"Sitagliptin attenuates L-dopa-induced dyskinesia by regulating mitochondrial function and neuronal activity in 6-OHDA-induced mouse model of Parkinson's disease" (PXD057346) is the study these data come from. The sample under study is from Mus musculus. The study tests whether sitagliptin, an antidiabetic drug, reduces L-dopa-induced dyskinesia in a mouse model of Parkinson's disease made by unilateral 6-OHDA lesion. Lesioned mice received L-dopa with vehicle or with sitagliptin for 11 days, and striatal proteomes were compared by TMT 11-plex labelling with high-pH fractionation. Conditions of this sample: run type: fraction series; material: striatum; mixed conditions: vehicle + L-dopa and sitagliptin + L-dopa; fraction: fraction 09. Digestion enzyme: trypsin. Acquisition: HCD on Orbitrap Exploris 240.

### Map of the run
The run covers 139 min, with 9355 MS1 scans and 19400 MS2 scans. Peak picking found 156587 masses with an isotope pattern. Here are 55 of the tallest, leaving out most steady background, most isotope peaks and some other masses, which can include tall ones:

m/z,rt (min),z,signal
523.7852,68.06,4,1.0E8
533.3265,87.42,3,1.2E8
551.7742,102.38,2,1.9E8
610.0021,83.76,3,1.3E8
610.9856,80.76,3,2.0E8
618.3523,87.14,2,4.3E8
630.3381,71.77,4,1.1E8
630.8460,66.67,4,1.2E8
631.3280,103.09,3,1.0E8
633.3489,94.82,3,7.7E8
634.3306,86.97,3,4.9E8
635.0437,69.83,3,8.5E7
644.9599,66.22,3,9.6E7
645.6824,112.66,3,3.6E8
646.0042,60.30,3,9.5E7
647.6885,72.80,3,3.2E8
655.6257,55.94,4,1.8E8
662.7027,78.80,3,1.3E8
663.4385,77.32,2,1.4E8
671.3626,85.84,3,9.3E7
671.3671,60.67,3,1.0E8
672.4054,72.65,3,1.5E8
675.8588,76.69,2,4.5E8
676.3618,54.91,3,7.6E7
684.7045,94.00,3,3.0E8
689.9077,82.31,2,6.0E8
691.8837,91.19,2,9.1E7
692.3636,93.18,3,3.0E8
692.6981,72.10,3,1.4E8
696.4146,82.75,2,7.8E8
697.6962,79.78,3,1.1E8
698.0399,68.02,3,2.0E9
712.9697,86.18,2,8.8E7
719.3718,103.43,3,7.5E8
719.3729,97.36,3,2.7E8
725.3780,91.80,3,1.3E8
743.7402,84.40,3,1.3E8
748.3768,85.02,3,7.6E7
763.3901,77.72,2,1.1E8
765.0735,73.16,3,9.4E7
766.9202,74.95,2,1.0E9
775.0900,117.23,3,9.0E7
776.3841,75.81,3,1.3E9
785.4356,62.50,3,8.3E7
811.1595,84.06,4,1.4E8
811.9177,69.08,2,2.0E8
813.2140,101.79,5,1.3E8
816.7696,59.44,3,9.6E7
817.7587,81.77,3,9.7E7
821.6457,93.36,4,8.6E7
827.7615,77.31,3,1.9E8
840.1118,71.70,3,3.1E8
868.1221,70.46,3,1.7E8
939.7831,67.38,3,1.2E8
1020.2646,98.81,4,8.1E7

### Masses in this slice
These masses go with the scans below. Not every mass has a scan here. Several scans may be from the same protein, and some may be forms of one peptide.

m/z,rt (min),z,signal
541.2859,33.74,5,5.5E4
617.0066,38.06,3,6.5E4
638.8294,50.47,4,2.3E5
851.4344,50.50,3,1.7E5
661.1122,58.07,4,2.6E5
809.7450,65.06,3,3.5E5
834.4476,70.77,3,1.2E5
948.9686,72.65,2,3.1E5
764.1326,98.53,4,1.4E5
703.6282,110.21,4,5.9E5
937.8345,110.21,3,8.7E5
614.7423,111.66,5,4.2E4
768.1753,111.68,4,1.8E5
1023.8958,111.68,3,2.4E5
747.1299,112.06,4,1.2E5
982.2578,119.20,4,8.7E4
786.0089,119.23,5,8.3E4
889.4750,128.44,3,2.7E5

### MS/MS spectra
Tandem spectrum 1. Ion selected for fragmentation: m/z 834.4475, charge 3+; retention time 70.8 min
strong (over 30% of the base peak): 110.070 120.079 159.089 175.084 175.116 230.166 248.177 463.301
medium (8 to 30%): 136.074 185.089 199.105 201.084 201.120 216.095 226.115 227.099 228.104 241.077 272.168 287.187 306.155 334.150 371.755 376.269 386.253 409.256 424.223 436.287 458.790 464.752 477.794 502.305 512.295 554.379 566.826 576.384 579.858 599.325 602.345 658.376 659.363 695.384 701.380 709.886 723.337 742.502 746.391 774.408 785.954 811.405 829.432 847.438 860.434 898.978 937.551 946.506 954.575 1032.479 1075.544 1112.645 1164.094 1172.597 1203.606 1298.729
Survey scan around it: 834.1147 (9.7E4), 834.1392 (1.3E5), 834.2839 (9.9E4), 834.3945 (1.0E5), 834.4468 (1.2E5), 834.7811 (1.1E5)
Marked peaks: 175.12 is y1 +R, 272.17 is y2 +P, 742.50 is y4 +K[TMT6plex]L, 371.76 is y4^2+, 954.58 is y6 +PD, 477.79 is y6^2+, 1112.65 is y8 +GT, 1298.73 is y9 +W, 287.19 is b1 +[TMT6plex]-G, 512.30 is b3 +PQ, 599.33 is b4 +S, 746.39 is b5 +F, 847.44 is b6 +T, 946.51 is b7 +V, 1075.54 is b8 +E, 1203.61 is b9 +Q, 937.55 is y6-NH3, 829.43 is b6-H2O, 120.08 is imm. F, 159.09 is imm. W, 230.17 is intact tag
Peptide matches:
- [TMT6plex]-GPQSFTVEQWGTPDK[TMT6plex]LPR | very strong

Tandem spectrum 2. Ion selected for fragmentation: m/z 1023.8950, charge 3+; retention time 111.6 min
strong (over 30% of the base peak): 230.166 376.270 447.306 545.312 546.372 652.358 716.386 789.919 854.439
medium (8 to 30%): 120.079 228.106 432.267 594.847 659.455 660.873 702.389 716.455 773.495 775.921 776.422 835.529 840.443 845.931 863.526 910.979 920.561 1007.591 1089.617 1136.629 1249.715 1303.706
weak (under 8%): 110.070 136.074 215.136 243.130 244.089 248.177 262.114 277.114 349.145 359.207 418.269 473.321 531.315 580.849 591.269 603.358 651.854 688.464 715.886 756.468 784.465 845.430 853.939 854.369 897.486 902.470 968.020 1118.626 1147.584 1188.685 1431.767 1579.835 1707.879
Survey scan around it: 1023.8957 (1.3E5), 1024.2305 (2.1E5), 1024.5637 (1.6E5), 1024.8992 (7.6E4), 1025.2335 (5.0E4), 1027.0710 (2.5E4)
Marked peaks: 376.27 is y1 +K[TMT6plex], 447.31 is y2 +A, 546.37 is y3 +V, 659.46 is y4 +I, 773.50 is y5 +N, 920.56 is y6 +F, 1007.59 is y7 +S, 1136.63 is y8 +E, 1249.72 is y9 +I, 359.21 is b1 +[TMT6plex]-E, 716.46 is b2 +K[TMT6plex], 863.53 is b3 +F, 432.27 is b3^2+, 1089.62 is b5 +PE, 545.31 is b5^2+, 1188.69 is b6 +V, 594.85 is b6^2+, 1303.71 is b7 +D, 652.36 is b7^2+, 1431.77 is b8 +Q, 716.39 is b8^2+, 789.92 is b9^2+ +F, 1707.88 is b10 +E, 854.44 is b10^2+, 910.98 is b11^2+ +I, 756.47 is y5-NH3, 1118.63 is y8-H2O, 845.43 is b10-H2O^2+, 845.93 is b10-NH3^2+, 902.47 is b11-NH3^2+, 688.46 is a2, 835.53 is a3, 215.14 is internal EI-CO, 243.13 is internal EI, 244.09 is internal DQ, 262.11 is internal FN, 277.11 is internal FE, 349.15 is internal SFN, 120.08 is imm. F, 230.17 is intact tag
Peptide matches:
- [TMT6plex]-EK[TMT6plex]FPEVDQFEIIESFNIVAK[TMT6plex] | very strong

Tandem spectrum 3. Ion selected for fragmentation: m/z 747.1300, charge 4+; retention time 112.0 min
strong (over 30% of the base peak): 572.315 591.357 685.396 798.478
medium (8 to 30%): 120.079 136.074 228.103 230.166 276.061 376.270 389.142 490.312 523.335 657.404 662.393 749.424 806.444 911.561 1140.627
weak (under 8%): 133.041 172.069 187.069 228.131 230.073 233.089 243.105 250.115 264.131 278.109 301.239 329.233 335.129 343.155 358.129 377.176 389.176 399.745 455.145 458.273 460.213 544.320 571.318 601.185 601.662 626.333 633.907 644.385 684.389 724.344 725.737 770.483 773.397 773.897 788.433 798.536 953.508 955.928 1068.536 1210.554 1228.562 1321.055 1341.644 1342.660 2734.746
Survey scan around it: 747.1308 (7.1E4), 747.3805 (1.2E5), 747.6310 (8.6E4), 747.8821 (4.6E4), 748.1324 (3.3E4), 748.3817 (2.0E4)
Marked peaks: 376.27 is y1 +K[TMT6plex], 490.31 is y2 +N, 591.36 is y3 +T, 662.39 is y4 +A, 749.42 is y5 +S, 806.44 is y6 +G, 953.51 is y7 +F, 1068.54 is y8 +D, 1228.56 is y9 +C[Carbamidomethyl], 1341.64 is y10 +L, 329.23 is b1 +[TMT6plex]-V, 458.27 is b2 +E, 572.32 is b3 +N, 685.40 is b4 +I, 798.48 is b5 +L, 911.56 is b6 +L, 1140.63 is b8 +ND, 644.39 is y4-H2O, 788.43 is y6-H2O, 1210.55 is y9-H2O, 301.24 is a1, 544.32 is a3, 657.40 is a4, 770.48 is a5, 172.07 is internal GN, 187.07 is internal DA, 228.13 is internal NI, 230.07 is internal ND, 243.11 is internal AGN, 250.12 is internal NY-CO, 276.06 is internal C[Carbamidomethyl]D, 278.11 is internal NY, 335.13 is internal GNY, 343.16 is internal LND, 358.13 is internal NDAG, 377.18 is internal NYV, 389.14 is internal LC[Carbamidomethyl]D, 120.08 is imm. F, 133.04 is imm. C(cam), 136.07 is imm. Y, 230.17 is intact tag
Peptide matches:
- [TMT6plex]-VENILLNDAGNYVLC[Carbamidomethyl]DFGSATNK[TMT6plex] | very strong

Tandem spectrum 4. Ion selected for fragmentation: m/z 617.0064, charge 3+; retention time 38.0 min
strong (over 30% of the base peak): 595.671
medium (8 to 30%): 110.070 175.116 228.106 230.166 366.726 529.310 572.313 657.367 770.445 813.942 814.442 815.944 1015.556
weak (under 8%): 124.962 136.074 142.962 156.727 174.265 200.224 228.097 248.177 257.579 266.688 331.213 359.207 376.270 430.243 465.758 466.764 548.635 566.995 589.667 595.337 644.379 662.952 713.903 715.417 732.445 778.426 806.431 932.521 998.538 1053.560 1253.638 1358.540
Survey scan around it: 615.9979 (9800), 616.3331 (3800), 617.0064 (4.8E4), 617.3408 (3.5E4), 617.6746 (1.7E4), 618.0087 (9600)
Marked peaks: 175.12 is y1 +R, 266.69 is y2^2+ +K[TMT6plex], 732.45 is y4 +AE, 366.73 is y4^2+, 932.52 is y6 +AE, 466.76 is y6^2+, 359.21 is b1 +[TMT6plex]-E, 430.24 is b2 +A, 529.31 is b3 +V, 657.37 is b4 +Q, 770.45 is b5 +L, 644.38 is y3-NH3, 715.42 is y4-NH3, 1015.56 is y7-CH4SO, 1053.56 is b8-CH4SO, 1253.64 is b10-CH4SO, 595.67 is prec-CH4SO^3+, 230.17 is intact tag
Peptide matches:
- [TMT6plex]-EAVQLM[Oxidation]AEAEK[TMT6plex]R | very strong

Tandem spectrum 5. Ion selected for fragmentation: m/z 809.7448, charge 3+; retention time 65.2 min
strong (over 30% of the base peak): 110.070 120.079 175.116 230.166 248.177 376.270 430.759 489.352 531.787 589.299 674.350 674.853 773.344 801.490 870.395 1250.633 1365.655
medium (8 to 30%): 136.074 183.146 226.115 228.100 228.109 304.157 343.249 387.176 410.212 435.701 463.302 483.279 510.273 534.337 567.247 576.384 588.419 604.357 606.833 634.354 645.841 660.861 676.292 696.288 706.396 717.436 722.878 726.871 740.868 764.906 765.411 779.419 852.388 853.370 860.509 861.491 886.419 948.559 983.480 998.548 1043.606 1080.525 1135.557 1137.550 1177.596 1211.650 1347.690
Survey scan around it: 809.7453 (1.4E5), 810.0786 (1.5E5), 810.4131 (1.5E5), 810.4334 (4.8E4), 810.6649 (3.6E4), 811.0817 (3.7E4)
Marked peaks: 175.12 is y1 +R, 304.16 is y2 +E, 676.29 is y5 +GWE, 773.34 is y6 +P, 387.18 is y6^2+, 870.40 is y7 +P, 435.70 is y7^2+, 983.48 is y8 +L, 1080.53 is y9 +P, 1137.55 is y10 +G, 1250.63 is y11 +L, 1365.66 is y12 +D, 860.51 is b4, 430.76 is b4^2+, 531.79 is b6^2+ +SN[Deamidated], 1177.60 is b7 +D, 589.30 is b7^2+, 645.84 is b8^2+ +L, 1347.69 is b9 +G, 674.35 is b9^2+, 722.88 is b10^2+ +P, 779.42 is b11^2+ +L, 852.39 is y7-H2O, 853.37 is y7-NH3, 567.25 is internal PPGWE, 696.29 is internal PPGWEE, 230.17 is intact tag, 674.85 is b9^2+ M+1
Peptide matches:
- [TMT6plex]-GK[TMT6plex]TDSN[Deamidated]DLGPLPPGWEER | very strong

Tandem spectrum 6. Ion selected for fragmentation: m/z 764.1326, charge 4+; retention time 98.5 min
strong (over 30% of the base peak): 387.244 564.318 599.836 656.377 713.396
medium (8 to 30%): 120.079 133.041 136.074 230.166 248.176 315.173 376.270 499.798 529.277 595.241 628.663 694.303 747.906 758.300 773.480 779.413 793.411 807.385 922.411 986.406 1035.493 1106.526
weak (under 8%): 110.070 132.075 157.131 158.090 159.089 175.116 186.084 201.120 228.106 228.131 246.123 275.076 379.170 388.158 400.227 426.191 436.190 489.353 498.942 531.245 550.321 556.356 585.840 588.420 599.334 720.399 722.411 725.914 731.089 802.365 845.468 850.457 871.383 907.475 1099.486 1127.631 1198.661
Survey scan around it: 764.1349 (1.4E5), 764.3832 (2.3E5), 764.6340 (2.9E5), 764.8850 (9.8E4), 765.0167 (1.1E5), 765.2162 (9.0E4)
Marked peaks: 175.12 is y1 +R, 379.17 is y3 +M[Oxidation]G, 595.24 is y5 +TD, 758.30 is y6 +Y, 871.38 is y7 +I, 986.41 is y8 +D, 1099.49 is y9 +I, 773.48 is b3 +[TMT6plex]-K[TMT6plex]AD, 387.24 is b3^2+, 499.80 is b5^2+ +PQ, 1127.63 is b6 +E, 564.32 is b6^2+, 1198.66 is b7 +A, 599.84 is b7^2+, 656.38 is b8^2+ +I, 713.40 is b9^2+ +N, 793.41 is b10^2+ +C[Carbamidomethyl], 158.09 is y1-NH3, 315.17 is y3-CH4SO, 531.25 is y5-CH4SO, 694.30 is y6-CH4SO, 807.39 is y7-CH4SO, 922.41 is y8-CH4SO, 1035.49 is y9-CH4SO, 1106.53 is y10-CH4SO, 186.08 is internal NA, 228.13 is internal IN, 275.08 is internal NC[Carbamidomethyl], 388.16 is internal INC[Carbamidomethyl], 426.19 is internal PQEA, 133.04 is imm. C(cam), 136.07 is imm. Y, 230.17 is intact tag
Peptide matches:
- [TMT6plex]-K[TMT6plex]ADPQEAINC[Carbamidomethyl]LNAAIDIYTDM[Oxidation]GR | very strong

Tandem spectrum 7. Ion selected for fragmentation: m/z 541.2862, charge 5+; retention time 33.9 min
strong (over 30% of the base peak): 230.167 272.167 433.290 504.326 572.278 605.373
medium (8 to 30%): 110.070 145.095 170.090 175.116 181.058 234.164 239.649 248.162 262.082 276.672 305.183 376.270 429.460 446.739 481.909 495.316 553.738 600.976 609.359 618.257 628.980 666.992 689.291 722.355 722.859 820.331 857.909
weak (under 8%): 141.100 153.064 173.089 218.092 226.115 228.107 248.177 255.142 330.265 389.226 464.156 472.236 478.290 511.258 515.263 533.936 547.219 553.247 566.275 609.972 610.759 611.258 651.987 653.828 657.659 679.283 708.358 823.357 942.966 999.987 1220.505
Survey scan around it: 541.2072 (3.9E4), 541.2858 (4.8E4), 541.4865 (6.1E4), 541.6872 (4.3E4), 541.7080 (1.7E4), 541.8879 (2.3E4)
Marked peaks: 376.27 is y1 +K[TMT6plex], 433.29 is y2 +G, 504.33 is y3 +A, 605.37 is y4 +T, 495.32 is b2 +[TMT6plex]-KH, 248.16 is b2^2+, 276.67 is b3^2+ +G, 609.36 is b4 +G, 305.18 is b4^2+, 389.23 is b6^2+ +PA, 446.74 is b7^2+ +D, 511.26 is b8^2+ +E, 653.83 is b10^2+ +ER, 722.36 is b11^2+ +H, 481.91 is b11^3+, 533.94 is b13^3+ +VG, 857.91 is b14^2+ +D, 572.28 is b14^3+, 609.97 is b15^3+ +L, 942.97 is b16^2+ +G, 628.98 is b16^3+, 999.99 is b17^2+ +N, 666.99 is b17^3+, 478.29 is b2-NH3, 239.65 is b2-NH3^2+, 330.27 is a1, 145.10 is internal TA-CO, 173.09 is internal TA, 226.12 is internal GPA, 110.07 is imm. H, 230.17 is intact tag, 722.86 is b11^2+ M+1
Peptide matches:
- [TMT6plex]-KHGGPADEERHVGDLGNVTAGK[TMT6plex] | weak
- K[TMT6plex]HGGPADEERHVGDLGNVTAGK[TMT6plex] | weak

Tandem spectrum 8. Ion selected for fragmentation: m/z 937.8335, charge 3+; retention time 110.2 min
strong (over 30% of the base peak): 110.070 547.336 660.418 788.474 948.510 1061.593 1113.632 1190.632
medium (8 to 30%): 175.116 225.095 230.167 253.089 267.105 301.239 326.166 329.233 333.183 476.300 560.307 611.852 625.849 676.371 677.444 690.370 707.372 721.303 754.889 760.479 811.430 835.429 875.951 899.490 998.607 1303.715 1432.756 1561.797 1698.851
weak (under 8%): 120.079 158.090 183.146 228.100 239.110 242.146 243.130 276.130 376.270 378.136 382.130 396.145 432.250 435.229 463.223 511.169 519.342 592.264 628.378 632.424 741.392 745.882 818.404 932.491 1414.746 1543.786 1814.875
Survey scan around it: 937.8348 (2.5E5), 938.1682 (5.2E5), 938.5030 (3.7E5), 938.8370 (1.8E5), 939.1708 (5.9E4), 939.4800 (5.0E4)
Marked peaks: 175.12 is y1 +R, 333.18 is y3 +SA, 432.25 is y4 +V, 560.31 is y5 +Q, 707.37 is y6 +F, 835.43 is y7 +Q, 948.51 is y8 +L, 1061.59 is y9 +L, 1190.63 is y10 +E, 1303.72 is y11 +L, 1432.76 is y12 +E, 1561.80 is y13 +E, 1698.85 is y14 +H, 329.23 is b1 +[TMT6plex]-V, 476.30 is b2 +F, 547.34 is b3 +A, 660.42 is b4 +L, 788.47 is b5 +Q, 998.61 is b7 +PL, 1113.63 is b8 +D, 625.85 is b9^2+ +H, 690.37 is b10^2+ +E, 754.89 is b11^2+ +E, 811.43 is b12^2+ +L, 875.95 is b13^2+ +E, 932.49 is b14^2+ +L, 158.09 is y1-NH3, 818.40 is y7-NH3, 1414.75 is y12-H2O, 1543.79 is y13-H2O, 745.88 is b11-H2O^2+, 301.24 is a1, 519.34 is a3, 632.42 is a4, 760.48 is a5, 225.10 is internal DH-CO, 239.11 is internal HE-CO, 242.15 is internal LQ, 243.13 is internal EL, 253.09 is internal DH, 267.11 is internal HE, 276.13 is internal QF, 326.17 is internal PLD, 378.14 is internal HEE-H2O, 382.13 is internal DHE, 396.15 is internal HEE, 463.22 is internal PLDH, 511.17 is internal DHEE, 592.26 is internal PLDHE, 721.30 is internal PLDHEE, 110.07 is imm. H, 120.08 is imm. F, 230.17 is intact tag
Peptide matches:
- [TMT6plex]-VFALQPLDHEELELLQFQVSAR | very strong

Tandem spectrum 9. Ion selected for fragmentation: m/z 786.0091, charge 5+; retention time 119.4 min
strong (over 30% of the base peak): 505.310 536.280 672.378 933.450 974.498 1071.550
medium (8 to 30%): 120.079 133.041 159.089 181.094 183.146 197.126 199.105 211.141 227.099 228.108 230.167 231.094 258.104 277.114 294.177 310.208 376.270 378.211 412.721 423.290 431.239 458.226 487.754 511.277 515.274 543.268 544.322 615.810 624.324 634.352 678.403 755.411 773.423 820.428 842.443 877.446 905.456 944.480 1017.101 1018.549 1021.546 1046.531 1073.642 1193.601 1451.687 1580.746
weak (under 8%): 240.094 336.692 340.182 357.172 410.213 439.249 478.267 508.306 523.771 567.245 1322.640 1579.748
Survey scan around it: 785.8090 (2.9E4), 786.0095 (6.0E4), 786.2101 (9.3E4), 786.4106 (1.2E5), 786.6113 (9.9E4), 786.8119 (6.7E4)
Marked peaks: 376.27 is y1 +K[TMT6plex], 505.31 is y2 +E, 634.35 is y3 +E, 820.43 is y4 +W, 877.45 is y5 +G, 974.50 is y6 +P, 487.75 is y6^2+, 1071.55 is y7 +P, 536.28 is y7^2+, 1018.55 is y17^2+, 431.24 is b3 +[TMT6plex]-GGS, 544.32 is b4 +L, 672.38 is b5 +Q, 773.42 is b6 +T, 933.45 is b7 +C[Carbamidomethyl], 1046.53 is b8 +I, 1193.60 is b9 +F, 1322.64 is b10 +E, 1451.69 is b11 +E, 1579.75 is b12 +Q, 755.41 is b6-H2O, 905.46 is a7, 181.09 is internal PT-H2O, 183.15 is internal LP-CO, 197.13 is internal PV, 199.11 is internal PT, 211.14 is internal LP, 240.09 is internal EQ-H2O, 258.10 is internal EQ, 277.11 is internal FE, 310.21 is internal LPV, 423.29 is internal LPVL, 508.31 is internal PTLPV, 543.27 is internal PTSSGL, 567.25 is internal PPGWE, 120.08 is imm. F, 133.04 is imm. C(cam), 159.09 is imm. W, 230.17 is intact tag, 1580.75 is b12 M+1
Peptide matches:
- [TMT6plex]-GGSLQTC[Carbamidomethyl]IFEEQPTLPVLLPTSSGLPPGWEEK[TMT6plex] | very strong

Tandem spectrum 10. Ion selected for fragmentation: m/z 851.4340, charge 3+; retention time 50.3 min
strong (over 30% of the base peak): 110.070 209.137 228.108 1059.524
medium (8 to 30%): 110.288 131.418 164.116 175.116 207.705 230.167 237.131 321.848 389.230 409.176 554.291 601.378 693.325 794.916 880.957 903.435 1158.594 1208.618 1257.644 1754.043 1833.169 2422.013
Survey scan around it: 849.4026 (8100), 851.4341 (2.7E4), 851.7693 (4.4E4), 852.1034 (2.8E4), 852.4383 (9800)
Marked peaks: 175.12 is y1 +R, 903.44 is y8, 1059.52 is y10 +GV, 794.92 is y13^2+ +GK[TMT6plex]D, 880.96 is y15^2+ +TA, 1158.59 is y21^2+, 237.13 is b2 +HV, 409.18 is b4 +GD, 693.33 is b7 +LGN, 209.14 is a2, 110.07 is imm. H, 230.17 is intact tag
Peptide matches:
- HVGDLGNVTAGK[TMT6plex]DGVANVSIEDR | strong

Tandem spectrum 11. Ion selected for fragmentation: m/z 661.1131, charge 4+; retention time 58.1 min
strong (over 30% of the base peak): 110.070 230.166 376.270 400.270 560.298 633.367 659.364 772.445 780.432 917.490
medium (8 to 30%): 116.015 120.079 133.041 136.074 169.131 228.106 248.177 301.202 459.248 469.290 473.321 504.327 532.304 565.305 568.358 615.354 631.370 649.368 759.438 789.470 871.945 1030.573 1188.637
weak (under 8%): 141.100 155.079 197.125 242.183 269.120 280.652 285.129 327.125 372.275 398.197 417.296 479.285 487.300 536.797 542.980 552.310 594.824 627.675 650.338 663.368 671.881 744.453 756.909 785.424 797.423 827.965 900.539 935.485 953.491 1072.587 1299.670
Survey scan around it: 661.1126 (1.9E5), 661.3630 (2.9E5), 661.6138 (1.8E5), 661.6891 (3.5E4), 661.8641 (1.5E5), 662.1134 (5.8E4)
Marked peaks: 376.27 is y1 +K[TMT6plex], 504.33 is y2 +Q, 633.37 is y3 +E, 780.43 is y4 +F, 917.49 is y5 +H, 459.25 is y5^2+, 1030.57 is y6 +I, 1188.64 is y8 +GT, 594.82 is y8^2+, 756.91 is y11^2+ +PVQ, 785.42 is y12^2+ +G, 900.54 is b6, 479.29 is b7^2+ +G, 1072.59 is b8 +D, 536.80 is b8^2+, 565.31 is b9^2+ +G, 663.37 is b11^2+ +PV, 487.30 is y2-NH3, 615.35 is y3-H2O, 1299.67 is y9-NH3, 650.34 is y9-NH3^2+, 797.42 is b14-H2O^2+, 155.08 is internal GP, 169.13 is internal PV-CO, 197.13 is internal PV, 285.13 is internal HF, 327.13 is internal GDGP, 110.07 is imm. H, 120.08 is imm. F, 133.04 is imm. C(cam), 230.17 is intact tag
Peptide matches:
- AVC[Carbamidomethyl]VLK[TMT6plex]GDGPVQGTIHFEQK[TMT6plex] | very strong

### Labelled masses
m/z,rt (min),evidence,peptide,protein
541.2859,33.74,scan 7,[TMT6plex]-KHGGPADEERHVGDLGNVTAGK[TMT6plex] (site uncertain),Sod1
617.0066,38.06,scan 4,[TMT6plex]-EAVQLM[Oxidation]AEAEK[TMT6plex]R,Napb
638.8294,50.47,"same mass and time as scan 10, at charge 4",HVGDLGNVTAGK[TMT6plex]DGVANVSIEDR,Sod1
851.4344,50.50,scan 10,HVGDLGNVTAGK[TMT6plex]DGVANVSIEDR,Sod1
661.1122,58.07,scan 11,AVC[Carbamidomethyl]VLK[TMT6plex]GDGPVQGTIHFEQK[TMT6plex],Sod1
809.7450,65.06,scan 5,[TMT6plex]-GK[TMT6plex]TDSN[Deamidated]DLGPLPPGWEER,Nedd4
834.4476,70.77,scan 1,[TMT6plex]-GPQSFTVEQWGTPDK[TMT6plex]LPR,Nedd4
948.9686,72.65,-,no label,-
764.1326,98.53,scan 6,[TMT6plex]-K[TMT6plex]ADPQEAINC[Carbamidomethyl]LNAAIDIYTDM[Oxidation]GR,Napb
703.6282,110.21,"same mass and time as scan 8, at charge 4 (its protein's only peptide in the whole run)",[TMT6plex]-VFALQPLDHEELELLQFQVSAR,Pcdha5 (or a close relative) (rests on one peptide)
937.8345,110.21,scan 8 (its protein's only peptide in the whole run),[TMT6plex]-VFALQPLDHEELELLQFQVSAR,Pcdha5 (or a close relative) (rests on one peptide)
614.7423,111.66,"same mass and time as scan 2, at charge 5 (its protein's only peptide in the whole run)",[TMT6plex]-EK[TMT6plex]FPEVDQFEIIESFNIVAK[TMT6plex],Pnpt1 (rests on one peptide)
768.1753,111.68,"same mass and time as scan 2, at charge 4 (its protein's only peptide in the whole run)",[TMT6plex]-EK[TMT6plex]FPEVDQFEIIESFNIVAK[TMT6plex],Pnpt1 (rests on one peptide)
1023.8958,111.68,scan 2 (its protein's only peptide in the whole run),[TMT6plex]-EK[TMT6plex]FPEVDQFEIIESFNIVAK[TMT6plex],Pnpt1 (rests on one peptide)
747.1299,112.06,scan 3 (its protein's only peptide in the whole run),[TMT6plex]-VENILLNDAGNYVLC[Carbamidomethyl]DFGSATNK[TMT6plex],Bmp2k (rests on one peptide)
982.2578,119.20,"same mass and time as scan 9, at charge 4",[TMT6plex]-GGSLQTC[Carbamidomethyl]IFEEQPTLPVLLPTSSGLPPGWEEK[TMT6plex],Nedd4
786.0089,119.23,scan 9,[TMT6plex]-GGSLQTC[Carbamidomethyl]IFEEQPTLPVLLPTSSGLPPGWEEK[TMT6plex],Nedd4
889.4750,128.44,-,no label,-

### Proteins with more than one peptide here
- Scans 1, 5 and 9: 3 peptides of E3 ubiquitin-protein ligase NEDD4 (Nedd4, P46935). These scans cover residues 383-414, 452-469 and 833-850 of its 887 residues.
- Scans 4 and 6: 2 peptides of Beta-soluble NSF attachment protein (Napb, P28663). These scans cover residues 9-20 and 94-116 of its 298 residues.
- Scans 7, 10 and 11: 3 peptides of Superoxide dismutase [Cu-Zn] (Sod1, P08228). These scans cover residues 5-24 and 71-103 of its 154 residues.